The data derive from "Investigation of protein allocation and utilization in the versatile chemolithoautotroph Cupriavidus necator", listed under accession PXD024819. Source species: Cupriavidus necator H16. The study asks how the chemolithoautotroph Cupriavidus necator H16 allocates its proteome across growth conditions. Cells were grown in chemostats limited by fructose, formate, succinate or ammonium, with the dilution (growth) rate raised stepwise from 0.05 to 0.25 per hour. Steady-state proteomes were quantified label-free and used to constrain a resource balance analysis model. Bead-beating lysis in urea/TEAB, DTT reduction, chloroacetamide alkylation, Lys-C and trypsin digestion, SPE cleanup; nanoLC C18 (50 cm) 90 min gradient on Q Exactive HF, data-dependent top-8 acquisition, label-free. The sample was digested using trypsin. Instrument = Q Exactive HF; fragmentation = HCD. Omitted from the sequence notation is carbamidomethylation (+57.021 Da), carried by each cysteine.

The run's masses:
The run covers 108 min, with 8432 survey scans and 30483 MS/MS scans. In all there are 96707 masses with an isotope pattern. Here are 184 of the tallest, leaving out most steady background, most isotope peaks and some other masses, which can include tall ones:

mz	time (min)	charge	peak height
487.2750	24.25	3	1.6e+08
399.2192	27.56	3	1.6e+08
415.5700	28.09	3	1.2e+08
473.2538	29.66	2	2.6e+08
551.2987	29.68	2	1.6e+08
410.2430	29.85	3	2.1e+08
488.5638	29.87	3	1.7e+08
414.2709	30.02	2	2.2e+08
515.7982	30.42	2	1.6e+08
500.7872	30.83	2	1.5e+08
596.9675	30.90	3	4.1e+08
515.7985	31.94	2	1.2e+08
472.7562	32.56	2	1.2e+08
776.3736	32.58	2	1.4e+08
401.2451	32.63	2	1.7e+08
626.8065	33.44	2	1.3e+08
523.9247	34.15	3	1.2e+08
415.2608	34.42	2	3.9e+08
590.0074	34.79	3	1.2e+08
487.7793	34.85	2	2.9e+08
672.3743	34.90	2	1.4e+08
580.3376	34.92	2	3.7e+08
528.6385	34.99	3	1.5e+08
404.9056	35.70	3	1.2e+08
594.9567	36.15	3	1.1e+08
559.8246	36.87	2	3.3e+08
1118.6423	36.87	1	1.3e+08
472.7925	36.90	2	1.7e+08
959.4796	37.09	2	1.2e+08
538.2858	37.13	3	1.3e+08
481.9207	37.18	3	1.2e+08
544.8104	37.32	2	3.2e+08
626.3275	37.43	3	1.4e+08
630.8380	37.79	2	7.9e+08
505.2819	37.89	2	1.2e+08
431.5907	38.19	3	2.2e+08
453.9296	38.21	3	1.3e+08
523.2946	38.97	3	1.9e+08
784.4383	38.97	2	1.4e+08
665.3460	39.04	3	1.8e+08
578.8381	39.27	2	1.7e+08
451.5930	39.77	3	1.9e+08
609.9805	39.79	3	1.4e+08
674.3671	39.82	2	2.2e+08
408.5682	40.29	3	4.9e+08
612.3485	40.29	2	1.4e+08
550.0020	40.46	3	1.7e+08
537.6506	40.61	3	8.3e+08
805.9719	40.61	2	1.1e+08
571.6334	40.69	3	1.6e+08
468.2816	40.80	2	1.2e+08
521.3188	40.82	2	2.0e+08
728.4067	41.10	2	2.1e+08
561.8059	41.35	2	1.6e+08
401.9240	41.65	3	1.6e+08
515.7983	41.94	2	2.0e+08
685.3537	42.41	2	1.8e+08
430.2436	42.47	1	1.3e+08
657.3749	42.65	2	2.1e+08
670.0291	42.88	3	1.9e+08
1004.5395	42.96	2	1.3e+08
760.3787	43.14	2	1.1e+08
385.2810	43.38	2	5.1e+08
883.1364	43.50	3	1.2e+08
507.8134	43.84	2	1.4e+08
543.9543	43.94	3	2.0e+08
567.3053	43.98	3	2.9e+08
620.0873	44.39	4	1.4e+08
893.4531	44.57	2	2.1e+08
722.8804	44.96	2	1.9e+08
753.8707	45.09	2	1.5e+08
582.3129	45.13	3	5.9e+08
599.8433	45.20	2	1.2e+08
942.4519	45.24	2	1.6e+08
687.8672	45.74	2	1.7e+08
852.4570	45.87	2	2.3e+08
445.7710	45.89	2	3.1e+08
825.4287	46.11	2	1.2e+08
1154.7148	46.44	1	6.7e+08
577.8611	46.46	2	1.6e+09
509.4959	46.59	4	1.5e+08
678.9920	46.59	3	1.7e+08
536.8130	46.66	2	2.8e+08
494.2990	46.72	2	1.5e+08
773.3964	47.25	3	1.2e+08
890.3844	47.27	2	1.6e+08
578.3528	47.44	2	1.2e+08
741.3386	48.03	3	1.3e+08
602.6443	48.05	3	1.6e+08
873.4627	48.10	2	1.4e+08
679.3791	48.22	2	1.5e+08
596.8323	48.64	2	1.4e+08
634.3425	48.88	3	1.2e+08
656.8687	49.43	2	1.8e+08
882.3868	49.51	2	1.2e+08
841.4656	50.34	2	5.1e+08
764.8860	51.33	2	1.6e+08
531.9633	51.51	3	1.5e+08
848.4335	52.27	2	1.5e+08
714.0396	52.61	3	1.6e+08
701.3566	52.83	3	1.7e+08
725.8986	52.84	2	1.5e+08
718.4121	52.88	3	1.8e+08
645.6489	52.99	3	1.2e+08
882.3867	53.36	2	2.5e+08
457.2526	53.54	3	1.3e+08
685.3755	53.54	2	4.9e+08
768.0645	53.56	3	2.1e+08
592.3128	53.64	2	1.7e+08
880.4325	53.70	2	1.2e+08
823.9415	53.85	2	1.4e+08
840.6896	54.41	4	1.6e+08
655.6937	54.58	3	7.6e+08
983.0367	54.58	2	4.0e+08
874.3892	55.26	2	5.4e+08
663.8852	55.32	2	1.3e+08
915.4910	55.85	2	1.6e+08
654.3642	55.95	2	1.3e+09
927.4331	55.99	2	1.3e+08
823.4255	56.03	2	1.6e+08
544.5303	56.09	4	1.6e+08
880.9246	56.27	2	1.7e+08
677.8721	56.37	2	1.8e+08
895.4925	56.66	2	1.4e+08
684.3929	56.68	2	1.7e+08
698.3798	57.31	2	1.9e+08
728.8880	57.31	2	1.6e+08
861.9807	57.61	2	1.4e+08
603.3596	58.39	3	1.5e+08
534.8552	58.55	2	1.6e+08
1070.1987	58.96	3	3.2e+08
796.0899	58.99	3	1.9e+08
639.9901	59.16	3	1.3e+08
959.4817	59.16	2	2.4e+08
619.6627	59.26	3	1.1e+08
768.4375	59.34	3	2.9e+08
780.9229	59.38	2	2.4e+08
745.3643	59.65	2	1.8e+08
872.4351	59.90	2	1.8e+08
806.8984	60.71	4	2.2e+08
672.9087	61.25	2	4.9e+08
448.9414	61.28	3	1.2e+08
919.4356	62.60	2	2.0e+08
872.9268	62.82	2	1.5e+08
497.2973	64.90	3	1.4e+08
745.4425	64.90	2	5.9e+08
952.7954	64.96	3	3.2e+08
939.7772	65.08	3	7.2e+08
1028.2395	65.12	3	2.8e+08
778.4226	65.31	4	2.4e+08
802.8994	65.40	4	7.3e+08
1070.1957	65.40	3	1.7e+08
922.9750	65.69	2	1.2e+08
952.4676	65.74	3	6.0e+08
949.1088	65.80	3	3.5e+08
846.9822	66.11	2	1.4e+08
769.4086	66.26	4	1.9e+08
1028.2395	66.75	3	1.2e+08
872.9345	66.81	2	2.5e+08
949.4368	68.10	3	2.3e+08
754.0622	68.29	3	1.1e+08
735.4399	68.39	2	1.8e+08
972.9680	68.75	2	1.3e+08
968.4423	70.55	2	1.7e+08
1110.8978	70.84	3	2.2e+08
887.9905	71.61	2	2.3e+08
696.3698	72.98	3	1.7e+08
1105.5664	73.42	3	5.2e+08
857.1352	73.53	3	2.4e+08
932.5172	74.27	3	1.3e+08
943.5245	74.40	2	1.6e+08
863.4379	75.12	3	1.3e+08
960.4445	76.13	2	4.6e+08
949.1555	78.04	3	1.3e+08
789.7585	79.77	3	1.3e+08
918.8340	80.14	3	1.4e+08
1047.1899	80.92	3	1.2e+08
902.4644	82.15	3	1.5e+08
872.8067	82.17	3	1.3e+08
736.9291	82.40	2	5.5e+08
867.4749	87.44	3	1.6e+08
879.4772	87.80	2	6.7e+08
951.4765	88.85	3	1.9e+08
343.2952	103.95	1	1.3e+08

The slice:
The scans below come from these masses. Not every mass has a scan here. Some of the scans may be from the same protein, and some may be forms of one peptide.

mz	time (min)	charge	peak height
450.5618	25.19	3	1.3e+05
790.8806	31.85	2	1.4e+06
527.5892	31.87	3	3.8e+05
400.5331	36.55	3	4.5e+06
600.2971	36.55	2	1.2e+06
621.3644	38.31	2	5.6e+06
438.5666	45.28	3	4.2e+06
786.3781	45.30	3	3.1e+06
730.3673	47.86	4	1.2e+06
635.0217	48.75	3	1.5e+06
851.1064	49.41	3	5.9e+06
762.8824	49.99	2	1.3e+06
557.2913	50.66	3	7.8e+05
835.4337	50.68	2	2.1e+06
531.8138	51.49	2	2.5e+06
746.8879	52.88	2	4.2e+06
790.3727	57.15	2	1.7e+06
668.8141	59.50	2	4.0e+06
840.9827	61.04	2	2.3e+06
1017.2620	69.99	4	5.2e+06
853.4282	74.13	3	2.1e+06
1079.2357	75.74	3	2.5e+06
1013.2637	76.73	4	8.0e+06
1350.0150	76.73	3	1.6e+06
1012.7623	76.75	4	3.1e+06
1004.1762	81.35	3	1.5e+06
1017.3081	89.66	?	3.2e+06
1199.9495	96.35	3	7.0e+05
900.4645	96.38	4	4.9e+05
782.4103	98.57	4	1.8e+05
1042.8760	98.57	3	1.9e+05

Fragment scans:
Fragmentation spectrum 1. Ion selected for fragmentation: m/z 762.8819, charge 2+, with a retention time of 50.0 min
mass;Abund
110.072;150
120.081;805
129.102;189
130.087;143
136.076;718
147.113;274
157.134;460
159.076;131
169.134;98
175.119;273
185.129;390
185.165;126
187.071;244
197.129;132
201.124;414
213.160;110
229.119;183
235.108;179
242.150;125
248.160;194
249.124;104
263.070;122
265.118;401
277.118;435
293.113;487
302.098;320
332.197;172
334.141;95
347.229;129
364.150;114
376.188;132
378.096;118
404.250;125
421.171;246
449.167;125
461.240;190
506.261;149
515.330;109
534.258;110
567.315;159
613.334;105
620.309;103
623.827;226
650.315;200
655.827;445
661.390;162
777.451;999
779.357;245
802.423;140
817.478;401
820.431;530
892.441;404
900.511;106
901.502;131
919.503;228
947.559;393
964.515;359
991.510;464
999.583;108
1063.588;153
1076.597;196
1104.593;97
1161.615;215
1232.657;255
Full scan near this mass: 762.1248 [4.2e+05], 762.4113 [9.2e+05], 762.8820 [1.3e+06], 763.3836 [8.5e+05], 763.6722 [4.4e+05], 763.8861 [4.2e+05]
Marked peaks: 147.113 (y1+ +K) | 650.315 (y5+) | 779.357 (y6+ +E) | 892.441 (y7+ +L) | 991.510 (y8+ +V) | 1104.593 (y9+ +I) | 1161.615 (y10+ +G) | 1232.657 (y11+ +A) | 293.113 (b2+ +YE) | 364.150 (b3+ +A) | 421.171 (b4+ +G) | 534.258 (b5+ +I) | 129.102 (y1-H2O+) | 130.087 (y1-NH3+) | 265.118 (a2+) | 506.261 (a5+) | 242.150 (internal-AGI) | 136.076 (Y immonium)
First choice: YEAGIVLEGW[+31.9898]EVK [very likely]
From: SsrA-binding protein (smpB, Q0KA36)

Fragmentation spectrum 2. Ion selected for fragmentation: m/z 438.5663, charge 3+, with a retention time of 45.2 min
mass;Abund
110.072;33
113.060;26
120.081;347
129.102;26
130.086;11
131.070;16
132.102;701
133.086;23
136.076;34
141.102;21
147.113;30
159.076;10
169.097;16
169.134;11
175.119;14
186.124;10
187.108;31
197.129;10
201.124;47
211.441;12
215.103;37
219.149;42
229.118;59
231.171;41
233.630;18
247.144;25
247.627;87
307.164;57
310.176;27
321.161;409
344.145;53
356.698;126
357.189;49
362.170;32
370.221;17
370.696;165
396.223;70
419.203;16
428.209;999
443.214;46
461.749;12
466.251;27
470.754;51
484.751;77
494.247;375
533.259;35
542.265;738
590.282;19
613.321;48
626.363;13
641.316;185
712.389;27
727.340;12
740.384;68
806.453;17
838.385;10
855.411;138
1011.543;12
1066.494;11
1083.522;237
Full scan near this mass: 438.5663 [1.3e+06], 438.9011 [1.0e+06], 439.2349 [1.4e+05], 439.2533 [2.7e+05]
Marked peaks: 132.102 (y1+ +L) | 231.171 (y2+ +V) | 357.189 (b3+ +RAE) | 494.247 (b4+ +H) | 247.627 (b4++) | 641.316 (b5+ +F) | 321.161 (b5++) | 740.384 (b6+ +V) | 370.696 (b6++) | 855.411 (b7+ +D) | 428.209 (b7++) | 484.751 (b8++ +L) | 1083.522 (b9+ +D) | 542.265 (b9++) | 838.385 (b7-NH3+) | 419.203 (b7-H2O++) | 1066.494 (b9-NH3+) | 533.259 (b9-H2O++) | 466.251 (a4+) | 613.321 (a5+) | 712.389 (a6+) | 187.108 (internal-VD-CO) | 201.124 (internal-DL-CO) | 215.103 (internal-VD) | 219.149 (internal-FV-CO) | 229.118 (internal-DL) | 247.144 (internal-FV) | 344.145 (internal-DLD) | 362.170 (internal-FVD) | 443.214 (internal-VDLD) | 110.072 (H immonium) | 120.081 (F immonium)
First choice: RAEHFVDLDVL [near certain]
From: DUF4936 family protein (H16_A1566, Q0KBC3)

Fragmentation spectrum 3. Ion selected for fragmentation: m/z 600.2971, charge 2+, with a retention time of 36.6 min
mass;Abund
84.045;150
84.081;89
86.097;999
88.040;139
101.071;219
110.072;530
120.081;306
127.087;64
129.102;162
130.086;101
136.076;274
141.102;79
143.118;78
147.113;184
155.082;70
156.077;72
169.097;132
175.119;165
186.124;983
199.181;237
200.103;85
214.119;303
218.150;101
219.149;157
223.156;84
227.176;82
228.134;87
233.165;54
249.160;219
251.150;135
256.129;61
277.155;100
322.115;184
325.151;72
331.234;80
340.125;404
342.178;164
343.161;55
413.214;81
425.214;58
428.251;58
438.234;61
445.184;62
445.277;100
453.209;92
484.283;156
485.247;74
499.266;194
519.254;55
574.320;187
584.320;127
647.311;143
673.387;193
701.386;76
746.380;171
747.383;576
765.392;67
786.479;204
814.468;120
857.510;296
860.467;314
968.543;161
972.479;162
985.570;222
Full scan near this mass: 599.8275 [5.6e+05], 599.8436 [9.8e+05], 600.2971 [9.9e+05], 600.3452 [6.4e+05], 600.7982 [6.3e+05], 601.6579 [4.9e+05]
Marked peaks: 175.119 (y1+ +R) | 485.247 (y3+ +YF) | 584.320 (y4+ +V) | 747.383 (y5+ +Y) | 860.467 (y6+ +L) | 499.266 (y7++ +H) | 340.125 (b3+ +SDH) | 453.209 (b4+ +L) | 322.115 (b3-H2O+) | 425.214 (a4+) | 86.097 (L/I immonium) | 88.040 (D immonium) | 110.072 (H immonium) | 120.081 (F immonium) | 136.076 (Y immonium)
First choice: SDHLYVYFR [near certain]
From: DUF4936 family protein (H16_A1566, Q0KBC3)
Likely also present: NVQALVENLAK (2+, m/z 599.84): 147.113 (y1+) | 214.119 (b2+) | 218.150 (y2+) | 331.234 (y3+) | 342.178 (b3+) | 413.214 (b4+) | 445.277 (y4+) | 574.320 (y5+) | 673.387 (y6+) | 857.510 (y8+) | 985.570 (y9+)

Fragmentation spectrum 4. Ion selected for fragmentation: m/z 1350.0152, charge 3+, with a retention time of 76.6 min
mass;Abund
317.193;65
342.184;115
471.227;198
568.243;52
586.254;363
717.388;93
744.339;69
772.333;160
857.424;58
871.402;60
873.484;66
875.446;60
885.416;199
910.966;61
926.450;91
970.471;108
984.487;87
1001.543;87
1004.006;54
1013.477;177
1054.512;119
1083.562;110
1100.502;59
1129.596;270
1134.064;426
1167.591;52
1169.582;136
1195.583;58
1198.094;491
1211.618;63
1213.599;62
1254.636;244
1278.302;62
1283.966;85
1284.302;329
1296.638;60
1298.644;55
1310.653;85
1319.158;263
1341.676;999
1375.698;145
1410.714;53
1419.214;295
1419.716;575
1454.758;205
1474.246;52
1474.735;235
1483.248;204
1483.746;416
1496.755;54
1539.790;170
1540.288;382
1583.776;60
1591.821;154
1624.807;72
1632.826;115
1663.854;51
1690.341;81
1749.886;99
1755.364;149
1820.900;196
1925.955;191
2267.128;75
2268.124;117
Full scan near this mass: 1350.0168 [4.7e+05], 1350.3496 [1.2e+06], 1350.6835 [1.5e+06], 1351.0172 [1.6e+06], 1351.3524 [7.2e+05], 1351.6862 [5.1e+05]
Marked peaks: 317.193 (y3+ +AAR) | 717.388 (y7+) | 873.484 (y9+ +GV) | 1001.543 (y11+ +GA) | 1129.596 (y12+ +Q) | 1341.676 (y14+ +PD) | 1454.758 (y15+ +L) | 1591.821 (y16+ +H) | 1749.886 (y18+ +SA) | 875.446 (y18++) | 910.966 (y19++ +A) | 1004.006 (y20++ +W) | 2267.128 (y22+ +PY) | 1134.064 (y22++) | 1169.582 (y23++ +A) | 1198.094 (y24++ +G) | 1254.636 (y25++ +I) | 1319.158 (y26++ +E) | 1375.698 (y27++ +L) | 1419.214 (y28++ +S) | 1483.248 (y29++ +Q) | 1539.790 (y30++ +L) | 1632.826 (y31++ +W) | 1690.341 (y32++ +D) | 1283.966 (y36+++) | 970.471 (b8+) | 1083.562 (b9+ +L) | 1211.618 (b10+ +Q) | 1298.644 (b11+ +S) | 1310.653 (y26-NH3++) | 1474.246 (y29-H2O++) | 1474.735 (y29-NH3++) | 342.184 (internal-PLM) | 471.227 (internal-PLME) | 586.254 (internal-PLMED) | 772.333 (internal-PLMEDW) | 1284.302 (y36+++ M+1) | 1419.716 (y28++ M+1) | 1483.746 (y29++ M+1) | 1540.288 (y30++ M+1) | 2268.124 (y22+ M+1)
First choice: VVPLMEDWLQSLEIGAPYWASAHLPDQGAGVGLTEAAR [near certain]
From: HupV protein (hoxC, Q79IP6)

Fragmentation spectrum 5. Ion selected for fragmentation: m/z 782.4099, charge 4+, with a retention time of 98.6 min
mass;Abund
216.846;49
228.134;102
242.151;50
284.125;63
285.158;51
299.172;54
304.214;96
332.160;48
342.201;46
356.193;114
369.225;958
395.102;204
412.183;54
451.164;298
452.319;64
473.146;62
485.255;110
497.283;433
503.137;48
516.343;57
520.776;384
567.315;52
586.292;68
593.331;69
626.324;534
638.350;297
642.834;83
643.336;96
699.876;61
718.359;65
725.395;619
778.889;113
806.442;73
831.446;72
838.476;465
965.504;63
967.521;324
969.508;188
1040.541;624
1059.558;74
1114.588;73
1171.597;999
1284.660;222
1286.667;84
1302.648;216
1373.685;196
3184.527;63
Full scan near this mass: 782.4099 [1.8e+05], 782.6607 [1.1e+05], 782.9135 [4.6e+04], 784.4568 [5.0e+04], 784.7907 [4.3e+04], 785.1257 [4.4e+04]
Marked peaks: 369.225 (y3+ +PPR) | 497.283 (y4+ +Q) | 626.324 (y5+ +E) | 725.395 (y6+ +V) | 838.476 (y7+ +I) | 967.521 (y8+ +E) | 1114.588 (y9+ +F) | 1302.648 (y11+ +MG) | 1373.685 (y12+ +A) | 567.315 (b6+) | 638.350 (b7+ +A) | 806.442 (b9+ +PA) | 969.508 (b10+ +Y) | 1040.541 (b11+ +A) | 1284.660 (b13+ +ML) | 228.134 (internal-VQ) | 242.151 (internal-LAG) | 284.125 (internal-PAD) | 299.172 (internal-VQA) | 332.160 (internal-PAY) | 342.201 (internal-DLL) | 356.193 (internal-AGVQ)
First choice: GPADLLAPAYAMLLAGVQAMGFEIVEQPPR with an M+1 precursor [near certain]
From: Competence/damage-inducible protein A (H16_A2337, Q0K988)

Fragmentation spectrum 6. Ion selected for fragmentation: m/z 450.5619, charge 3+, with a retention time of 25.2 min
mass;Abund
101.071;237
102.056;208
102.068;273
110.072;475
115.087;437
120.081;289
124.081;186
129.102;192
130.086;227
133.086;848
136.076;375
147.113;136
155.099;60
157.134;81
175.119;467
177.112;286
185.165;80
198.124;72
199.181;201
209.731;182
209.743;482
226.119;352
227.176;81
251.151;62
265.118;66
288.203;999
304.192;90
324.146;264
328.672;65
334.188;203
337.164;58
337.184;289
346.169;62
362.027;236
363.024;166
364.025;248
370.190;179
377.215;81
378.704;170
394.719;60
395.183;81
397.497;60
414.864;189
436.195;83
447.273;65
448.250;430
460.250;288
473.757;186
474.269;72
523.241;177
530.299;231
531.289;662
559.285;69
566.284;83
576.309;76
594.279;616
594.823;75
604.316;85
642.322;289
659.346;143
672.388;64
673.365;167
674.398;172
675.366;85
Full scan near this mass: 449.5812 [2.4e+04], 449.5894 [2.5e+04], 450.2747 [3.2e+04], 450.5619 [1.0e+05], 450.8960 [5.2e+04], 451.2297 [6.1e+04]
Marked peaks: 175.119 (y1+ +R) | 288.203 (y2+ +L) | 460.250 (y4+ +GD) | 531.289 (y5+ +A) | 659.346 (y6+ +Q) | 378.704 (y7++ +P) | 324.146 (b2+ +WH) | 395.183 (b3+ +A) | 523.241 (b4+ +Q) | 594.279 (b5+ +A) | 346.169 (b6++ +P) | 642.322 (y6-NH3+) | 370.190 (y7-NH3++) | 337.164 (b6-H2O++) | 566.284 (a5+) | 101.071 (Q immonium) | 110.072 (H immonium)
First choice: WHAQAPQAGDLR [near certain]
From: HupV protein (hoxC, Q79IP6)

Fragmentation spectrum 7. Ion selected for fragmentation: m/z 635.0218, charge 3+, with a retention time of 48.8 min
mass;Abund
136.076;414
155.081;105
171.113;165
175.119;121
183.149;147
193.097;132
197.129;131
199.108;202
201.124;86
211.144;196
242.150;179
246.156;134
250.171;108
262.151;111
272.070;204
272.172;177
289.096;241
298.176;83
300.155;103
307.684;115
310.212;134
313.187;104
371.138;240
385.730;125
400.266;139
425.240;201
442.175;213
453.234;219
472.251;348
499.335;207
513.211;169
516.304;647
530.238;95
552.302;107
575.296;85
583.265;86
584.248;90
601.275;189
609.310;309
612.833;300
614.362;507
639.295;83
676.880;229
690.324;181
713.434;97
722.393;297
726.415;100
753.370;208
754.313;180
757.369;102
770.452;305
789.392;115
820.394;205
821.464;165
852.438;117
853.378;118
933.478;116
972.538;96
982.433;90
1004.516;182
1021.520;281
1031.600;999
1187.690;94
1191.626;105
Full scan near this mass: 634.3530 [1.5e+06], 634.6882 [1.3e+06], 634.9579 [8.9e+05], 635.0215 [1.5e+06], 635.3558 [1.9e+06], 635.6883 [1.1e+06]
Marked peaks: 175.119 (y1+ +R) | 246.156 (y2+ +A) | 472.251 (y4+ +PE) | 609.310 (y5+ +H) | 722.393 (y6+ +L) | 821.464 (y7+ +V) | 1031.600 (y9+ +PL) | 516.304 (y9++) | 1187.690 (y11+ +GV) | 289.096 (b2+ +QC) | 530.238 (b5+ +VAA) | 601.275 (b6+ +A) | 272.070 (b2-NH3+) | 371.138 (b3-NH3+) | 442.175 (b4-NH3+) | 513.211 (b5-NH3+) | 583.265 (b6-H2O+) | 584.248 (b6-NH3+) | 753.370 (b8-H2O+) | 852.438 (b9-H2O+) | 171.113 (internal-VA) | 183.149 (internal-PL-CO) | 197.129 (internal-VP) | 211.144 (internal-PL) | 242.150 (internal-VAA) | 310.212 (internal-VPL) | 313.187 (internal-VAAA)
First choice: QCVAAALGVPLVLHPEAR with an M+2 precursor [near certain]
From: Competence/damage-inducible protein A (H16_A2337, Q0K988)

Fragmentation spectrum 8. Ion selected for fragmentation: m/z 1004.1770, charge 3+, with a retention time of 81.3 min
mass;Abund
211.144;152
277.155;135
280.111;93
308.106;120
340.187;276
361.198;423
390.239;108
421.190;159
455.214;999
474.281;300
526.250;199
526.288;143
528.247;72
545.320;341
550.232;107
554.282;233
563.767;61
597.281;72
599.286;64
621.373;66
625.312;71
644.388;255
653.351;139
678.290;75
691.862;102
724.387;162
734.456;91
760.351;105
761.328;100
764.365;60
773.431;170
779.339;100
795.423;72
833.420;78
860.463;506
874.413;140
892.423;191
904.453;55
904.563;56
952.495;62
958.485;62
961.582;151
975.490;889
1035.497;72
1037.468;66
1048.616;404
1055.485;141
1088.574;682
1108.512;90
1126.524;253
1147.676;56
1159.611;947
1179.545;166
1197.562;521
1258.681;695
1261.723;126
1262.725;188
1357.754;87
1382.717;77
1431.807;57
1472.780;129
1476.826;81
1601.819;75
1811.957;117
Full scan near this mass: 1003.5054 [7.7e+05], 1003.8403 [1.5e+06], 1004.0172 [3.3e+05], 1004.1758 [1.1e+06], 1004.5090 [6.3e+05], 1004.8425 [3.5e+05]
Marked peaks: 361.198 (y2+ +WR) | 474.281 (y3+ +L) | 545.320 (y4+ +A) | 644.388 (y5+ +V) | 773.431 (y6+ +E) | 860.463 (y7+ +S) | 975.490 (y8+ +D) | 1088.574 (y9+ +L) | 1159.611 (y10+ +A) | 1258.681 (y11+ +V) | 1357.754 (y12+ +V) | 1472.780 (y13+ +D) | 1601.819 (y14+ +E) | 1811.957 (y16+ +PL) | 308.106 (b2+ +CF) | 421.190 (b3+ +L) | 550.232 (b4+ +E) | 678.290 (b5+ +Q) | 779.339 (b6+ +T) | 892.423 (b7+ +L) | 1055.485 (b8+ +Y) | 1126.524 (b9+ +A) | 1197.562 (b10+ +A) | 761.328 (b6-H2O+) | 874.413 (b7-H2O+) | 1037.468 (b8-H2O+) | 1108.512 (b9-H2O+) | 1179.545 (b10-H2O+) | 280.111 (a2+) | 211.144 (internal-PL) | 277.155 (internal-LY) | 340.187 (internal-PLE) | 455.214 (internal-PLED) | 554.282 (internal-PLEDV) | 653.351 (internal-PLEDVV)
First choice: CFLEQTLYAAPLEDVVALDSEVALWR with an M+2 precursor [near certain]
From: HupV protein (hoxC, Q79IP6)

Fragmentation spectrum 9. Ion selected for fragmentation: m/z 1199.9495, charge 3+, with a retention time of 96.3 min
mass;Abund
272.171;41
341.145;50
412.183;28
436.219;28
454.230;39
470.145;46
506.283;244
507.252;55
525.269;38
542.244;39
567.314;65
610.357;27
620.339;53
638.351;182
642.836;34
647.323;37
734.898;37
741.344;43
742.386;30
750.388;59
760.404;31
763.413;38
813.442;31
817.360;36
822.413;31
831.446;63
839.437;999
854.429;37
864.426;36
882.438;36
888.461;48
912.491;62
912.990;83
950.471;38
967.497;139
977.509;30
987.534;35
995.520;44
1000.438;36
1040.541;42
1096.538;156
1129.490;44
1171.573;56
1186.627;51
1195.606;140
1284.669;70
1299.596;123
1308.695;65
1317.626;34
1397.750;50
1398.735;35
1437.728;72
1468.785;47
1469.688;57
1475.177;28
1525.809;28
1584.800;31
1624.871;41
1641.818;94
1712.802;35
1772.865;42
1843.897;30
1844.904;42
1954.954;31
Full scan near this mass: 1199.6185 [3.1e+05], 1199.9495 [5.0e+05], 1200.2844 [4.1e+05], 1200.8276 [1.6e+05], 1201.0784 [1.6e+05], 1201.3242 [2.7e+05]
Marked peaks: 742.386 (y7+) | 839.437 (y8+ +P) | 967.497 (y9+ +Q) | 1096.538 (y10+ +E) | 1195.606 (y11+ +V) | 1308.695 (y12+ +I) | 1437.728 (y13+ +E) | 1584.800 (y14+ +F) | 1641.818 (y15+ +G) | 1772.865 (y16+ +M) | 1843.897 (y17+ +A) | 341.145 (b4+) | 454.230 (b5+ +L) | 567.314 (b6+ +L) | 638.351 (b7+ +A) | 1040.541 (b11+) | 1171.573 (b12+ +M) | 1284.669 (b13+ +L) | 1397.750 (b14+ +L) | 1468.785 (b15+ +A) | 1525.809 (b16+ +G) | 1624.871 (b17+ +V) | 822.413 (y8-NH3+) | 950.471 (y9-NH3+) | 436.219 (b5-H2O+) | 620.339 (b7-H2O+) | 610.357 (a7+) | 647.323 (internal-PAYAML) | 1844.904 (y17+ M+1)
First choice: GPADLLAPAYAMLLAGVQAMGFEIVEQPPREAAQA with an M+2 precursor [near certain]
From: Competence/damage-inducible protein A (H16_A2337, Q0K988)

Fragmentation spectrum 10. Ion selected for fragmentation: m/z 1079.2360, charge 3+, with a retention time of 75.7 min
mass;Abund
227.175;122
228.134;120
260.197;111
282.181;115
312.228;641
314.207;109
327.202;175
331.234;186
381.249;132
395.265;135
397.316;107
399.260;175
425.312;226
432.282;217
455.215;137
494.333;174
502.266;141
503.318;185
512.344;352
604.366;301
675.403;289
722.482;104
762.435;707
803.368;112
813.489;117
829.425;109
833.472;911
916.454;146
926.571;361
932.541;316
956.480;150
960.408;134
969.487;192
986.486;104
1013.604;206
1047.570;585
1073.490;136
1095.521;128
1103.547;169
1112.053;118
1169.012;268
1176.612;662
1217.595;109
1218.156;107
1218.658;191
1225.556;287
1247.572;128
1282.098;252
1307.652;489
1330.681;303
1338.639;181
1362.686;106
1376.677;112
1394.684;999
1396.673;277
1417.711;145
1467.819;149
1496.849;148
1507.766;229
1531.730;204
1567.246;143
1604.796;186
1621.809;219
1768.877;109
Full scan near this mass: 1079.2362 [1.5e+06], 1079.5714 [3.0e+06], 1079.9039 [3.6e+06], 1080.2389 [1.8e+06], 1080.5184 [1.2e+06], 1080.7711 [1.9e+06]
Marked peaks: 260.197 (y2+ +LK) | 331.234 (y3+ +A) | 432.282 (y4+ +T) | 503.318 (y5+ +A) | 604.366 (y6+ +T) | 675.403 (y7+ +A) | 762.435 (y8+ +S) | 833.472 (y9+ +A) | 932.541 (y10+ +V) | 1047.570 (y11+ +D) | 1176.612 (y12+ +E) | 1307.652 (y13+ +M) | 1394.684 (y14+ +S) | 1507.766 (y15+ +L) | 1621.809 (y16+ +N) | 1768.877 (y17+ +F) | 1112.053 (y22++) | 1362.686 (y27++) | 312.228 (b3+ +VVL) | 425.312 (b4+ +L) | 512.344 (b5+ +S) | 722.482 (b7+ +PL) | 926.571 (b9+ +GF) | 1013.604 (b10+ +S) | 1467.819 (b15+) | 314.207 (y3-NH3+) | 1376.677 (y14-H2O+) | 1604.796 (y16-NH3+) | 1103.547 (y22-NH3++) | 494.333 (b5-H2O+) | 397.316 (a4+) | 227.175 (internal-LL) | 228.134 (internal-NL) | 502.266 (internal-PLGFS)
First choice: VVLLSPLGFSPTGQAFNLSMEDVASATATALK [near certain]
From: Amino-acid acetyltransferase (argAB, Q0K982)

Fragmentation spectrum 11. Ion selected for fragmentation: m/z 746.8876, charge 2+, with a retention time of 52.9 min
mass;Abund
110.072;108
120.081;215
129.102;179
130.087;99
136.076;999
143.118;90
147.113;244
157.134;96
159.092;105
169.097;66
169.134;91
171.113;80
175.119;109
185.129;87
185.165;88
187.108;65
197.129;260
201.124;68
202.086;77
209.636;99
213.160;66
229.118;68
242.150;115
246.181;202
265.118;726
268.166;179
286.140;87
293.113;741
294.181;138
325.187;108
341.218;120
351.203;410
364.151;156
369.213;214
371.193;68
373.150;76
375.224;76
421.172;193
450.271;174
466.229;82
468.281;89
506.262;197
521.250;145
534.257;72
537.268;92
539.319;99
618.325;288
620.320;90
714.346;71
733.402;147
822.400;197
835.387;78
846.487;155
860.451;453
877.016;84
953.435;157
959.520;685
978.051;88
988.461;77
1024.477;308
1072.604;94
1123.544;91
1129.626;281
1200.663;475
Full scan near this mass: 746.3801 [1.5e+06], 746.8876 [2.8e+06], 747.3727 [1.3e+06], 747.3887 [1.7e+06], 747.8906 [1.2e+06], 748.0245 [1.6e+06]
Against scan 1, this peptide measures about 31.99 Da lighter. Shared peaks include scan 1's b2+, b3+, b4+, b5+ and y1+. Moved by the same mass: that scan's y5+ to 618.325, y7+ to 860.451, y8+ to 959.520, y9+ to 1072.604, y10+ to 1129.626.
Marked peaks: 147.113 (y1+ +K) | 246.181 (y2+ +V) | 375.224 (y3+ +E) | 618.325 (y5+ +GW) | 860.451 (y7+ +LE) | 959.520 (y8+ +V) | 1072.604 (y9+ +I) | 1129.626 (y10+ +G) | 1200.663 (y11+ +A) | 293.113 (b2+ +YE) | 364.151 (b3+ +A) | 421.172 (b4+ +G) | 534.257 (b5+ +I) | 129.102 (y1-H2O+) | 130.087 (y1-NH3+) | 265.118 (a2+) | 506.262 (a5+) | 143.118 (internal-GI-CO) | 171.113 (internal-GI) | 185.165 (internal-IV-CO) | 201.124 (internal-EV-CO) | 213.160 (internal-IV) | 229.118 (internal-EV) | 242.150 (internal-AGI) | 341.218 (internal-AGIV) | 371.193 (internal-EAGI) | 373.150 (internal-EGW) | 136.076 (Y immonium) | 159.092 (W immonium)
First choice: YEAGIVLEGWEVK [near certain]
From: SsrA-binding protein (smpB, Q0KA36)

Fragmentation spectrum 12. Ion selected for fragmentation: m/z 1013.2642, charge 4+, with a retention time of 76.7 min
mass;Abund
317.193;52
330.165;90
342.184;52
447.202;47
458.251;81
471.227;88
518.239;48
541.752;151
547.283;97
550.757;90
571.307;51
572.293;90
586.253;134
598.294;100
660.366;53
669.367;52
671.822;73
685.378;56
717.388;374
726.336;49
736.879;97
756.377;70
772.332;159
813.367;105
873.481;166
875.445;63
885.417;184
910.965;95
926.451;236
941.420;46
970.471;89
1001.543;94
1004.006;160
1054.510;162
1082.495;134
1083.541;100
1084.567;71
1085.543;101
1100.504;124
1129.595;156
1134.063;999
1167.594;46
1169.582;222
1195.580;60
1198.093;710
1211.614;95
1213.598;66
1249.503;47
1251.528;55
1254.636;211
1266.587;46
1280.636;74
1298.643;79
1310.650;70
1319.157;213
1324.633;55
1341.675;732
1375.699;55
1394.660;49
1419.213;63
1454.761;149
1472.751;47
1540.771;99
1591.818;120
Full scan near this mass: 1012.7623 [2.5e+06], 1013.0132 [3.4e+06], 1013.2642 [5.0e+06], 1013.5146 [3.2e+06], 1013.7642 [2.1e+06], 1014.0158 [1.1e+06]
Marked peaks: 317.193 (y3+ +AAR) | 547.283 (y5+ +TE) | 660.366 (y6+ +L) | 717.388 (y7+ +G) | 873.481 (y9+ +GV) | 1001.543 (y11+ +GA) | 1129.595 (y12+ +Q) | 1341.675 (y14+ +PD) | 1454.761 (y15+ +L) | 1591.818 (y16+ +H) | 875.445 (y18++ +SA) | 910.965 (y19++ +A) | 1004.006 (y20++ +W) | 1085.543 (y21++ +Y) | 1134.063 (y22++ +P) | 756.377 (y22+++) | 1169.582 (y23++ +A) | 1198.093 (y24++ +G) | 1254.636 (y25++ +I) | 1319.157 (y26++ +E) | 1375.699 (y27++ +L) | 1419.213 (y28++ +S) | 669.367 (b6+) | 970.471 (b8+ +DW) | 1211.614 (b10+ +LQ) | 1298.643 (b11+ +S) | 1540.771 (b13+ +LE) | 1310.650 (y26-NH3++) | 1280.636 (b11-H2O+) | 330.165 (internal-SLE) | 342.184 (internal-PLM) | 447.202 (internal-PYW) | 471.227 (internal-PLME) | 518.239 (internal-APYW) | 586.253 (internal-PLMED) | 772.332 (internal-PLMEDW)
First choice: VVPLMEDWLQSLEIGAPYWASAHLPDQGAGVGLTEAAR with an M+2 precursor [near certain]
From: HupV protein (hoxC, Q79IP6)

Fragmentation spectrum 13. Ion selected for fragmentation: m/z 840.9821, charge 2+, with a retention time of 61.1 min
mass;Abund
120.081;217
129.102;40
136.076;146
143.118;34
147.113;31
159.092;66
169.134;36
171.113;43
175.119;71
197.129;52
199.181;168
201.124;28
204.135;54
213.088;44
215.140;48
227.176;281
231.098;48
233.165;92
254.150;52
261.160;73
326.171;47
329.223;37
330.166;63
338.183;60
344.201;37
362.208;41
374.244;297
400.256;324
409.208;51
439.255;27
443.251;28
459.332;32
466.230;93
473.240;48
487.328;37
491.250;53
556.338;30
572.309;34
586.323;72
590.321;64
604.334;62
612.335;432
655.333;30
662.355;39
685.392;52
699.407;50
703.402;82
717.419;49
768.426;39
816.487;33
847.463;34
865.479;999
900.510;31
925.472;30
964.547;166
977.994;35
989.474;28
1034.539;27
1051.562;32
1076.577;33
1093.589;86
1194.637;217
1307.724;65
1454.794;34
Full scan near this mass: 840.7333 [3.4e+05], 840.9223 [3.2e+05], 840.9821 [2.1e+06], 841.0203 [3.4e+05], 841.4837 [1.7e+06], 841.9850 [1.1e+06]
Marked peaks: 147.113 (y1+ +K) | 204.135 (y2+ +G) | 400.256 (y4+ +PV) | 612.335 (y6+ +PD) | 768.426 (y8+ +GV) | 865.479 (y9+ +P) | 964.547 (y10+ +V) | 1093.589 (y11+ +E) | 1194.637 (y12+ +T) | 1307.724 (y13+ +I) | 1454.794 (y14+ +F) | 227.176 (b2+ +LI) | 374.244 (b3+ +F) | 487.328 (b4+ +I) | 717.419 (b6+ +TE) | 816.487 (b7+ +V) | 129.102 (y1-H2O+) | 847.463 (y9-H2O+) | 699.407 (b6-H2O+) | 199.181 (a2+) | 459.332 (a4+) | 169.134 (internal-VP-CO) | 197.129 (internal-VP) | 213.088 (internal-PD) | 215.140 (internal-IT) | 231.098 (internal-TE) | 233.165 (internal-IF-CO) | 254.150 (internal-VPG) | 261.160 (internal-IF) | 326.171 (internal-EVP) | 330.166 (internal-TEV) | 362.208 (internal-FIT) | 409.208 (internal-VPDP) | 443.251 (internal-ITEV) | 466.230 (internal-PGVPD) | 491.250 (internal-FITE) | 120.081 (F immonium)
First choice: LIFITEVPGVPDPVGK [near certain]
From: Amino-acid acetyltransferase (argAB, Q0K982)

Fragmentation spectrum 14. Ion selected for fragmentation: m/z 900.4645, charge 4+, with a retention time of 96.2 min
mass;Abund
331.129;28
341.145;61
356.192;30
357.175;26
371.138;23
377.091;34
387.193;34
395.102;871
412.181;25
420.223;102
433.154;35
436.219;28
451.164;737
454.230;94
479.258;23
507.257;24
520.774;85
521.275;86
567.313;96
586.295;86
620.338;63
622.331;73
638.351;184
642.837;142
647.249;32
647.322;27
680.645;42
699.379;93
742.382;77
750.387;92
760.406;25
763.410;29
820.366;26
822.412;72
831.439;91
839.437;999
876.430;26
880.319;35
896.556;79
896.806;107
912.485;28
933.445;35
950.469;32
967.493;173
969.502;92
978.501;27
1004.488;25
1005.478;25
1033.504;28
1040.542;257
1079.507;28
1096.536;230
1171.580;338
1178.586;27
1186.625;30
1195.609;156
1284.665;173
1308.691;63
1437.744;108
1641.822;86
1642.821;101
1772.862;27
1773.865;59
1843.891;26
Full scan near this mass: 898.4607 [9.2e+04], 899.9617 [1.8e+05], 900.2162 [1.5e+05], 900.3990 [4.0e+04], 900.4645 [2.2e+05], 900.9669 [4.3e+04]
Marked peaks: 742.382 (y7+) | 839.437 (y8+ +P) | 420.223 (y8++) | 967.493 (y9+ +Q) | 1096.536 (y10+ +E) | 1195.609 (y11+ +V) | 1308.691 (y12+ +I) | 1437.744 (y13+ +E) | 1641.822 (y15+ +GF) | 1772.862 (y16+ +M) | 1843.891 (y17+ +A) | 341.145 (b4+) | 454.230 (b5+ +L) | 567.313 (b6+ +L) | 638.351 (b7+ +A) | 969.502 (b10+ +PAY) | 1040.542 (b11+ +A) | 1171.580 (b12+ +M) | 1284.665 (b13+ +L) | 822.412 (y8-NH3+) | 950.469 (y9-NH3+) | 1079.507 (y10-NH3+) | 1178.586 (y11-NH3+) | 436.219 (b5-H2O+) | 620.338 (b7-H2O+) | 356.192 (internal-AGVQ) | 357.175 (internal-VEQ) | 622.331 (internal-PPREAA) | 647.322 (internal-PAYAML) | 1642.821 (y15+ M+1) | 1773.865 (y16+ M+1)
First choice: GPADLLAPAYAMLLAGVQAMGFEIVEQPPREAAQA with an M+3 precursor [near certain]
From: Competence/damage-inducible protein A (H16_A2337, Q0K988)

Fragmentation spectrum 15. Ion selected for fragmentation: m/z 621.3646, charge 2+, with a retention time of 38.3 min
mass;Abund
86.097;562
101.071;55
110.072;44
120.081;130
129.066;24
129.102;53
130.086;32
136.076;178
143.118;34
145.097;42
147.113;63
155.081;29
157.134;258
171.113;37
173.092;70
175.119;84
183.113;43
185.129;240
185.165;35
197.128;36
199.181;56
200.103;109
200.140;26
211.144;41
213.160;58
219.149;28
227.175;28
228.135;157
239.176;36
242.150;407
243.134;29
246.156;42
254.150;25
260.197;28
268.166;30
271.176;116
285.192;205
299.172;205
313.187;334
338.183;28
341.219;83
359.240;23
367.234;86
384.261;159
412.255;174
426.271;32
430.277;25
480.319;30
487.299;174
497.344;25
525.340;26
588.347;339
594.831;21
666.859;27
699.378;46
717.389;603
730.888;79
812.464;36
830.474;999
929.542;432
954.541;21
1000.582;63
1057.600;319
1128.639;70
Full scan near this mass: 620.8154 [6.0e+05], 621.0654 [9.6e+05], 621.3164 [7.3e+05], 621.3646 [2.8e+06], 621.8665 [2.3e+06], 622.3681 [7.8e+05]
Marked peaks: 175.119 (y1+ +R) | 246.156 (y2+ +A) | 359.240 (y3+ +I) | 430.277 (y4+ +A) | 487.299 (y5+ +G) | 588.347 (y6+ +T) | 717.389 (y7+ +E) | 830.474 (y8+ +L) | 929.542 (y9+ +V) | 1000.582 (y10+ +A) | 1057.600 (y11+ +G) | 1128.639 (y12+ +A) | 185.129 (b2+ +LA) | 242.150 (b3+ +G) | 313.187 (b4+ +A) | 412.255 (b5+ +V) | 525.340 (b6+ +L) | 699.378 (y7-H2O+) | 157.134 (a2+) | 285.192 (a4+) | 384.261 (a5+) | 497.344 (a6+) | 101.071 (internal-AG-CO) | 129.066 (internal-AG) | 143.118 (internal-AV-CO) | 171.113 (internal-AV) | 185.165 (internal-VL-CO) | 200.103 (internal-AGA) | 213.160 (internal-VL) | 228.135 (internal-GAV) | 243.134 (internal-LE) | 299.172 (internal-AGAV) | 341.219 (internal-GAVL) | 86.097 (L/I immonium)
First choice: LAGAVLETGAIAR [near certain]
From: HupV protein (hoxC, Q79IP6)

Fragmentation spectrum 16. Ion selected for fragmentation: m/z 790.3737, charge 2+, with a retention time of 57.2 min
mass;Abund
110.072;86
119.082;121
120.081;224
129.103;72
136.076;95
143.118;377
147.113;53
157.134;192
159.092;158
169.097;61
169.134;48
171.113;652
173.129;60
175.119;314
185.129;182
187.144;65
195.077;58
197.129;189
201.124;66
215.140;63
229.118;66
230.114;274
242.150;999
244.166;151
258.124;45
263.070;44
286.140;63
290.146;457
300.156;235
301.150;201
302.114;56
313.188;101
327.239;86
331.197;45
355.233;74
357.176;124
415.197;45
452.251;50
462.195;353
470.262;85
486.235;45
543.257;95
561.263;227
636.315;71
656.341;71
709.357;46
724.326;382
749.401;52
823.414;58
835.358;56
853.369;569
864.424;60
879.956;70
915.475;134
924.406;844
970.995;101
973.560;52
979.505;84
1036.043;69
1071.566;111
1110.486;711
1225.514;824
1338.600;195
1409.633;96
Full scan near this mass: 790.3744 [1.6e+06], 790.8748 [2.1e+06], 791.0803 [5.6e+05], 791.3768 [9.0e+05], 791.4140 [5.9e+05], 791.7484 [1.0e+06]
Marked peaks: 175.119 (y1+ +R) | 290.146 (y2+ +D) | 462.195 (y4+ +GD) | 561.263 (y5+ +V) | 724.326 (y6+ +Y) | 853.369 (y7+ +E) | 924.406 (y8+ +A) | 1110.486 (y9+ +W) | 1225.514 (y10+ +D) | 1338.600 (y11+ +L) | 1409.633 (y12+ +A) | 171.113 (b2+ +GL) | 242.150 (b3+ +A) | 355.233 (b4+ +L) | 470.262 (b5+ +D) | 656.341 (b6+ +W) | 543.257 (y5-H2O+) | 835.358 (y7-H2O+) | 452.251 (b5-H2O+) | 143.118 (a2+) | 327.239 (a4+) | 157.134 (internal-LA-CO) | 185.129 (internal-LA) | 201.124 (internal-LD-CO) | 229.118 (internal-LD) | 258.124 (internal-WA) | 300.156 (internal-ALD) | 302.114 (internal-DW) | 415.197 (internal-LDW) | 486.235 (internal-ALDW) | 136.076 (Y immonium) | 159.092 (W immonium)
First choice: GLALDWAEYVGDDR [near certain]
From: Competence/damage-inducible protein A (H16_A2337, Q0K988)

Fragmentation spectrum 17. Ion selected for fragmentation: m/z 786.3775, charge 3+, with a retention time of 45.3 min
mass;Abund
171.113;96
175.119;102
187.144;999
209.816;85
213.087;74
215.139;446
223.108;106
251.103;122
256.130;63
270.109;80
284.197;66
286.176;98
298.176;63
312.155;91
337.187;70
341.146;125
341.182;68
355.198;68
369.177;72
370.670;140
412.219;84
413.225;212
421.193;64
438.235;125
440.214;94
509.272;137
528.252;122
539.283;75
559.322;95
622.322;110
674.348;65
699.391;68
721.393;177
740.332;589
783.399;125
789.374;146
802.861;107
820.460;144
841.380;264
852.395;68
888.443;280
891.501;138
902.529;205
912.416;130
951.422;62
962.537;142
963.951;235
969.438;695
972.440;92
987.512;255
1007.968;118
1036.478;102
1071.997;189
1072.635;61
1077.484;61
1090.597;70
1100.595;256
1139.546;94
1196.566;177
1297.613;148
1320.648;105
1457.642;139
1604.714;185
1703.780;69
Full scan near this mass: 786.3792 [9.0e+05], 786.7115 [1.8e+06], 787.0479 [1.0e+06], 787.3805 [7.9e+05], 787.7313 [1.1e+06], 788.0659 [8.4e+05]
Marked peaks: 175.119 (y1+ +R) | 413.225 (y3+ +HT) | 528.252 (y4+ +D) | 740.332 (y6+ +PD) | 370.670 (y6++) | 841.380 (y7+ +T) | 421.193 (y7++) | 912.416 (y8+ +A) | 969.438 (y9+ +G) | 1139.546 (y11+ +GI) | 1196.566 (y12+ +G) | 1297.613 (y13+ +T) | 1457.642 (y14+ +C) | 1604.714 (y15+ +F) | 802.861 (y15++) | 1703.780 (y16+ +V) | 852.395 (y16++) | 1007.968 (y19++ +PDV) | 1036.478 (y20++ +G) | 1071.997 (y21++ +A) | 215.139 (b2+ +TL) | 286.176 (b3+ +A) | 951.422 (y9-H2O+) | 187.144 (a2+) | 171.113 (internal-GI) | 213.087 (internal-PD) | 270.109 (internal-GPD) | 312.155 (internal-PDV) | 341.146 (internal-AGPD) | 369.177 (internal-GPDV)
First choice: TLAGPDVVFCTGGIGATPDDHTR [near certain]
From: Competence/damage-inducible protein A (H16_A2337, Q0K988)

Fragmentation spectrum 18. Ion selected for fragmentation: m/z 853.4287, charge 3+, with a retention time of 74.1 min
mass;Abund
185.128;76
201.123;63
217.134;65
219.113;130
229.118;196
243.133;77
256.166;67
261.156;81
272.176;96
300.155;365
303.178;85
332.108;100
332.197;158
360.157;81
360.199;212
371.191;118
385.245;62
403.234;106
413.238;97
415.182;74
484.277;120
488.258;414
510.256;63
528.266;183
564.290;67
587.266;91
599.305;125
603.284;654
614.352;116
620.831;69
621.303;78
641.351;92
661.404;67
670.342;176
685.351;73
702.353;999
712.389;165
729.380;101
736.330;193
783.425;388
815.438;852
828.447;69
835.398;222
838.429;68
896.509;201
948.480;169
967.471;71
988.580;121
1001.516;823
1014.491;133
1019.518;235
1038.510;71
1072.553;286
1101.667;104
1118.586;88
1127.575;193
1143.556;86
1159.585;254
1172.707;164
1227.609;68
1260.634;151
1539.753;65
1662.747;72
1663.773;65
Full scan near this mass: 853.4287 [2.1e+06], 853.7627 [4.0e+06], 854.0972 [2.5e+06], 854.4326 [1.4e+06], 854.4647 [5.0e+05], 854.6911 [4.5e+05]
Marked peaks: 303.178 (y3+ +GAR) | 360.199 (y4+ +G) | 488.258 (y5+ +Q) | 603.284 (y6+ +D) | 702.353 (y7+ +V) | 815.438 (y8+ +L) | 1001.516 (y9+ +W) | 1072.553 (y10+ +A) | 1159.585 (y11+ +S) | 1260.634 (y12+ +T) | 229.118 (b2+ +LD) | 300.155 (b3+ +A) | 413.238 (b4+ +L) | 528.266 (b5+ +D) | 641.351 (b6+ +L) | 712.389 (b7+ +A) | 783.425 (b8+ +A) | 896.509 (b9+ +I) | 1227.609 (b12+ +SED) | 510.256 (b5-H2O+) | 1539.753 (b16-H2O+) | 201.123 (a2+) | 385.245 (a4+) | 185.128 (internal-AL) | 256.166 (internal-LAA) | 332.108 (internal-SED) | 371.191 (internal-DLAA) | 415.182 (internal-DALD)
First choice: LDALDLAAISEDATSAWLVDQGGAR [near certain]
From: HupV protein (hoxC, Q79IP6)
Likely also present: FAIAPENEAALLEAVALVDTQMNK (3+, m/z 853.45): 219.113 (b2+) | 261.156 (y2+) | 332.197 (b3+) | 403.234 (b4+) | 621.303 (y5+) | 736.330 (y6+) | 835.398 (y7+) | 948.480 (y8+) | 1014.491 (b10+) | 1019.518 (y9+) | 1118.586 (y10+) | 1127.575 (b11+)

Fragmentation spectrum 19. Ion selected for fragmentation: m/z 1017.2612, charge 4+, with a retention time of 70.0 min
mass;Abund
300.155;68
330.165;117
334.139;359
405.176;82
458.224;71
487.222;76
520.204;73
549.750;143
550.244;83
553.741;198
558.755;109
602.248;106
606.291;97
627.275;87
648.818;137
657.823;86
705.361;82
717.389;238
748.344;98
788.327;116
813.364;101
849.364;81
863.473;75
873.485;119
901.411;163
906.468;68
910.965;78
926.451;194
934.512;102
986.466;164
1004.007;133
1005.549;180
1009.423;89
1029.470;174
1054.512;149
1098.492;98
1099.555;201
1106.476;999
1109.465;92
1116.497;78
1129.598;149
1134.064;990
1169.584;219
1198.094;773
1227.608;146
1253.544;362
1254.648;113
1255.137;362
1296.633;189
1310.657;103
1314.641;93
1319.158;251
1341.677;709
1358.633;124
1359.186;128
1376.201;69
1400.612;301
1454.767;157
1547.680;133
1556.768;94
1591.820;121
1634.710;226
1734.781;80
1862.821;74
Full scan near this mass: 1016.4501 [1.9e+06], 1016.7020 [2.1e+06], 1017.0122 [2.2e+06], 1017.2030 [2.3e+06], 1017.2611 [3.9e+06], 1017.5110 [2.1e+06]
Marked peaks: 717.389 (y7+) | 873.485 (y9+ +GV) | 1129.598 (y12+ +QGA) | 1341.677 (y14+ +PD) | 1454.767 (y15+ +L) | 1591.820 (y16+ +H) | 910.965 (y19++ +ASA) | 1004.007 (y20++ +W) | 1134.064 (y22++ +PY) | 1169.584 (y23++ +A) | 1198.094 (y24++ +G) | 1254.648 (y25++ +I) | 1319.158 (y26++ +E) | 986.466 (b8+) | 1099.555 (b9+ +L) | 1227.608 (b10+ +Q) | 1314.641 (b11+ +S) | 1556.768 (b13+ +LE) | 1296.633 (b11-H2O+) | 300.155 (internal-EIG) | 330.165 (internal-SLE) | 458.224 (internal-QSLE) | 487.222 (internal-PLM[+15.9949]E) | 602.248 (internal-PLM[+15.9949]ED) | 788.327 (internal-PLM[+15.9949]EDW)
First choice: VVPLM[+15.9949]EDWLQSLEIGAPYWASAHLPDQGAGVGLTEAAR with an M+2 precursor [very likely]
From: HupV protein (hoxC, Q79IP6)

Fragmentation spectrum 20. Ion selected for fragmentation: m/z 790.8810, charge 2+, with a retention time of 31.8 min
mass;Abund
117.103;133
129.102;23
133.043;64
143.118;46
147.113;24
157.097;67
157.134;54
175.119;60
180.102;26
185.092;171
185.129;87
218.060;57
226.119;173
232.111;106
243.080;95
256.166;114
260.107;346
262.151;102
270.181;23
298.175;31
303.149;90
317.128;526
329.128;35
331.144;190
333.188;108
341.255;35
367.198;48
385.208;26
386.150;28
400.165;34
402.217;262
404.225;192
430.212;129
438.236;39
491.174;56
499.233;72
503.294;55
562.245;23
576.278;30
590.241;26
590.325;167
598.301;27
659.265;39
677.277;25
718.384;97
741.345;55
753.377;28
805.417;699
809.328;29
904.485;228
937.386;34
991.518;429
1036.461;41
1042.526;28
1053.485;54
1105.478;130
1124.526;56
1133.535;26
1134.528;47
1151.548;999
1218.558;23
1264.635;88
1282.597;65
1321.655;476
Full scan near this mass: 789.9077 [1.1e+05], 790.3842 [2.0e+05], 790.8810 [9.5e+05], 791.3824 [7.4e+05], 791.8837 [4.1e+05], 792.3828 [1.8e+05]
Marked peaks: 175.119 (y1+ +R) | 262.151 (y2+ +S) | 333.188 (y3+ +A) | 404.225 (y4+ +A) | 503.294 (y5+ +V) | 590.325 (y6+ +S) | 718.384 (y7+ +Q) | 805.417 (y8+ +S) | 904.485 (y9+ +V) | 991.518 (y10+ +S) | 1151.548 (y11+ +C) | 576.278 (y11++) | 1264.635 (y12+ +I) | 1321.655 (y13+ +G) | 741.345 (y14++ +C) | 260.107 (b2+ +VC) | 317.128 (b3+ +G) | 430.212 (b4+ +I) | 590.241 (b5+ +C) | 677.277 (b6+ +S) | 1133.535 (y11-H2O+) | 1134.528 (y11-NH3+) | 659.265 (b6-H2O+) | 232.111 (a2+) | 402.217 (a4+) | 562.245 (a5+) | 218.060 (internal-CG) | 331.144 (internal-CGI) | 491.174 (internal-CGIC) | 133.043 (C(cam) immonium)
First choice: VCGICSVSQSVAASR [near certain]
From: HupV protein (hoxC, Q79IP6)

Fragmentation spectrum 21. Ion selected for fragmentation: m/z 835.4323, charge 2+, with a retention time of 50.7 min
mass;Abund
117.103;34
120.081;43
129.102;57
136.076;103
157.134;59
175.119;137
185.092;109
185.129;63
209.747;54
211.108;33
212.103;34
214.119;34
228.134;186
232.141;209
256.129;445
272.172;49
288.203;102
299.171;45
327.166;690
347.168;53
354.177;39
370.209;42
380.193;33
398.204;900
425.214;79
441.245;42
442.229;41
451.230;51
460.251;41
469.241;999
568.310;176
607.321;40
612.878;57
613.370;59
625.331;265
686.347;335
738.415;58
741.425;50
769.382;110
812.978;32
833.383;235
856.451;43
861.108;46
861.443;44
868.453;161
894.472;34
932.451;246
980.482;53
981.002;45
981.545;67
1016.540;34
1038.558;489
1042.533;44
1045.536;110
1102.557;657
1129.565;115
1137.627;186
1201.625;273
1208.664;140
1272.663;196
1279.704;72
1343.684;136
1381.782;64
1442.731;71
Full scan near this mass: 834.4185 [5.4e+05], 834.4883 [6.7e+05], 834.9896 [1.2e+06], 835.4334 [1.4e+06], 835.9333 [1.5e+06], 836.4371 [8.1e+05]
Marked peaks: 175.119 (y1+ +R) | 288.203 (y2+ +I) | 613.370 (y5+ +PDL) | 741.425 (y6+ +Q) | 856.451 (y7+ +D) | 1042.533 (y8+ +W) | 1129.565 (y9+ +S) | 1442.731 (y12+ +VDV) | 228.134 (b2+ +VQ) | 442.229 (b4+ +VD) | 211.108 (b2-NH3+)
First choice: VQVDVSWDQPDLIR [very likely]
From: LysR family transcriptional regulator (H16_B2469, Q0JYC3)

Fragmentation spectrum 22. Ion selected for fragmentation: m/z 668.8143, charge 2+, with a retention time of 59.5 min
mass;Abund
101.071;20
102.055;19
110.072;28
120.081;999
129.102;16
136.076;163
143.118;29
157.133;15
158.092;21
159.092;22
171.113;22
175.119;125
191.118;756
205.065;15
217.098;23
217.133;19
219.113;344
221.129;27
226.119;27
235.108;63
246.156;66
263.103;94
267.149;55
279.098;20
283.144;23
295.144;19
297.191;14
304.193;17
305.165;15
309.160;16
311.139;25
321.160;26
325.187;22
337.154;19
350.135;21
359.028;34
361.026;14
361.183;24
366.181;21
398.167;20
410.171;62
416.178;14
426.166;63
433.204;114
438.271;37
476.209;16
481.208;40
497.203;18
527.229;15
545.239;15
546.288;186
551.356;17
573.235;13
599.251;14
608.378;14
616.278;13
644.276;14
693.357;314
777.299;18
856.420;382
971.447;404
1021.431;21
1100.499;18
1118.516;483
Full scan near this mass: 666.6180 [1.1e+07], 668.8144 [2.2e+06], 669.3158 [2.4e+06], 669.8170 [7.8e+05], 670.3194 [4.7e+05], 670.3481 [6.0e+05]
Marked peaks: 175.119 (y1+ +R) | 433.204 (y3+ +EE) | 546.288 (y4+ +I) | 693.357 (y5+ +F) | 856.420 (y6+ +Y) | 971.447 (y7+ +D) | 1118.516 (y8+ +F) | 219.113 (b2+ +AF) | 366.181 (b3+ +F) | 481.208 (b4+ +D) | 644.276 (b5+ +Y) | 158.092 (y1-NH3+) | 416.178 (y3-NH3+) | 1100.499 (y8-H2O+) | 191.118 (a2+) | 616.278 (a5+) | 235.108 (internal-FD-CO) | 263.103 (internal-FD) | 267.149 (internal-FF-CO) | 279.098 (internal-DY) | 283.144 (internal-YF-CO) | 295.144 (internal-FF) | 311.139 (internal-YF) | 410.171 (internal-FFD) | 426.166 (internal-FDY) | 573.235 (internal-FFDY) | 102.055 (E immonium) | 120.081 (F immonium) | 136.076 (Y immonium)
First choice: AFFDYFIEER [near certain]
From: SsrA-binding protein (smpB, Q0KA36)

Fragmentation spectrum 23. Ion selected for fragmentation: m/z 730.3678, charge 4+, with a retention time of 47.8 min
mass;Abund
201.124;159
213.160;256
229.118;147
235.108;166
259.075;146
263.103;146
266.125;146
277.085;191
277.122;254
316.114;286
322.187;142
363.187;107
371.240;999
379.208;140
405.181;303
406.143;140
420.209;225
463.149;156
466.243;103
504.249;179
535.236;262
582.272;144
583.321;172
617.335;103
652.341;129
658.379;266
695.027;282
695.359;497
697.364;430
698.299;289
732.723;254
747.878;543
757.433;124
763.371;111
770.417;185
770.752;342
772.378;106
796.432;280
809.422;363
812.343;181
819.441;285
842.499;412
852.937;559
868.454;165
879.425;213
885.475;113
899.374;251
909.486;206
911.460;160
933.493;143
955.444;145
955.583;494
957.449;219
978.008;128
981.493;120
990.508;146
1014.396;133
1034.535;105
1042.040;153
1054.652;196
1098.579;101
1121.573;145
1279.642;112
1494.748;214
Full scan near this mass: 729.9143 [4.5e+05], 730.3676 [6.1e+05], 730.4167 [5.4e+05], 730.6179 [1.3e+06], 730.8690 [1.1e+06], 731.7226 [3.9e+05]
Marked peaks: 371.240 (y3+ +PVR) | 583.321 (y5+ +PD) | 697.364 (y6+ +N) | 796.432 (y7+ +V) | 933.493 (y8+ +H) | 1034.535 (y9+ +T) | 1121.573 (y10+ +S) | 1279.642 (y12+ +SA) | 809.422 (y15++ +PLQ) | 852.937 (y16++ +S) | 909.486 (y17++ +I) | 978.008 (y18++ +H) | 652.341 (y18+++) | 1042.040 (y20++ +GA) | 695.027 (y20+++) | 1098.579 (y21++ +I) | 732.723 (y21+++) | 770.417 (y22+++ +L) | 819.441 (y23+++ +F) | 868.454 (y24+++ +M[+15.9949]) | 911.460 (y25+++ +E) | 316.114 (b3+ +DAE) | 463.149 (b4+ +M[+15.9949]) | 201.124 (internal-IS) | 259.075 (internal-EM[+15.9949]-H2O) | 266.125 (internal-GAH) | 277.085 (internal-EM[+15.9949]) | 322.187 (internal-AHI) | 379.208 (internal-IGAH) | 695.359 (y20+++ M+1) | 770.752 (y22+++ M+1)
First choice: DAEM[+15.9949]FLIGAHISPLQSASTHVNPDPVR [near certain]
From: SsrA-binding protein (smpB, Q0KA36)

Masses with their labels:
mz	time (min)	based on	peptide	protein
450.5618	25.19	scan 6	WHAQAPQAGDLR	hoxC
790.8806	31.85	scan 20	VCGICSVSQSVAASR	hoxC
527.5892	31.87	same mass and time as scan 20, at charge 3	VCGICSVSQSVAASR	hoxC
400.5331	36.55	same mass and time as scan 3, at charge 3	SDHLYVYFR	DUF4936 family protein (Q0KBC3)
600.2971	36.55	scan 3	SDHLYVYFR	DUF4936 family protein (Q0KBC3)
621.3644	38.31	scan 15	LAGAVLETGAIAR	hoxC
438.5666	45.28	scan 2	RAEHFVDLDVL	DUF4936 family protein (Q0KBC3)
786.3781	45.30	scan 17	TLAGPDVVFCTGGIGATPDDHTR	Competence/damage-inducible protein A (Q0K988)
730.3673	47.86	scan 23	DAEM[+15.9949]FLIGAHISPLQSASTHVNPDPVR	smpB
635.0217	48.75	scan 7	QCVAAALGVPLVLHPEAR with an M+2 precursor	Competence/damage-inducible protein A (Q0K988)
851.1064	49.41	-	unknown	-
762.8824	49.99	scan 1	YEAGIVLEGW[+31.9898]EVK	smpB
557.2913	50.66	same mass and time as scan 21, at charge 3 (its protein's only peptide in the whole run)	VQVDVSWDQPDLIR	LysR family transcriptional regulator (Q0JYC3) (rests on one peptide)
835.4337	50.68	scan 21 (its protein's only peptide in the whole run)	VQVDVSWDQPDLIR	LysR family transcriptional regulator (Q0JYC3) (rests on one peptide)
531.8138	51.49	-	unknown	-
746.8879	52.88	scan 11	YEAGIVLEGWEVK	smpB
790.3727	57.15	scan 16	GLALDWAEYVGDDR	Competence/damage-inducible protein A (Q0K988)
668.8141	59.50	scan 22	AFFDYFIEER	smpB
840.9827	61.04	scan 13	LIFITEVPGVPDPVGK	argAB
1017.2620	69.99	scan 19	VVPLM[+15.9949]EDWLQSLEIGAPYWASAHLPDQGAGVGLTEAAR with an M+2 precursor	hoxC
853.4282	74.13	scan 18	LDALDLAAISEDATSAWLVDQGGAR	hoxC
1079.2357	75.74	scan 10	VVLLSPLGFSPTGQAFNLSMEDVASATATALK	argAB
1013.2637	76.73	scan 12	VVPLMEDWLQSLEIGAPYWASAHLPDQGAGVGLTEAAR with an M+2 precursor	hoxC
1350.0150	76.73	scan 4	VVPLMEDWLQSLEIGAPYWASAHLPDQGAGVGLTEAAR	hoxC
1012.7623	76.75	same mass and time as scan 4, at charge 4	VVPLMEDWLQSLEIGAPYWASAHLPDQGAGVGLTEAAR	hoxC
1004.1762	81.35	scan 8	CFLEQTLYAAPLEDVVALDSEVALWR with an M+2 precursor	hoxC
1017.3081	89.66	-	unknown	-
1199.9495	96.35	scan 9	GPADLLAPAYAMLLAGVQAMGFEIVEQPPREAAQA with an M+2 precursor	Competence/damage-inducible protein A (Q0K988)
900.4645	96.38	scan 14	GPADLLAPAYAMLLAGVQAMGFEIVEQPPREAAQA with an M+3 precursor	Competence/damage-inducible protein A (Q0K988)
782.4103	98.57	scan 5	GPADLLAPAYAMLLAGVQAMGFEIVEQPPR with an M+1 precursor	Competence/damage-inducible protein A (Q0K988)
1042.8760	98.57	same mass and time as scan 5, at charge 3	GPADLLAPAYAMLLAGVQAMGFEIVEQPPR with an M+1 precursor	Competence/damage-inducible protein A (Q0K988)

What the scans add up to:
- Scans 1, 11, 22 and 23: 3 peptides of SsrA-binding protein (smpB, Q0KA36). These scans cover residues 9-31 and 49-75 of its 150 residues.
- Scans 2 and 3: 2 peptides of DUF4936 family protein (H16_A1566, Q0KBC3). These scans cover residues 2-10 and 86-96 of its 96 residues.
- Scans 4, 6, 8, 12, 15, 18, 19 and 20: 6 peptides of HupV protein (hoxC, Q79IP6). These scans cover residues 59-73, 194-231, 279-303, 328-340 and 374-411 of its 485 residues.
- Scans 5, 7, 9, 14, 16 and 17: 5 peptides of Competence/damage-inducible protein A (H16_A2337, Q0K988). These scans cover residues 33-46, 56-96 and 240-274 of its 274 residues.
- Scans 10 and 13: 2 peptides of Amino-acid acetyltransferase (argAB, Q0K982). These scans cover residues 220-251 and 255-270 of its 488 residues.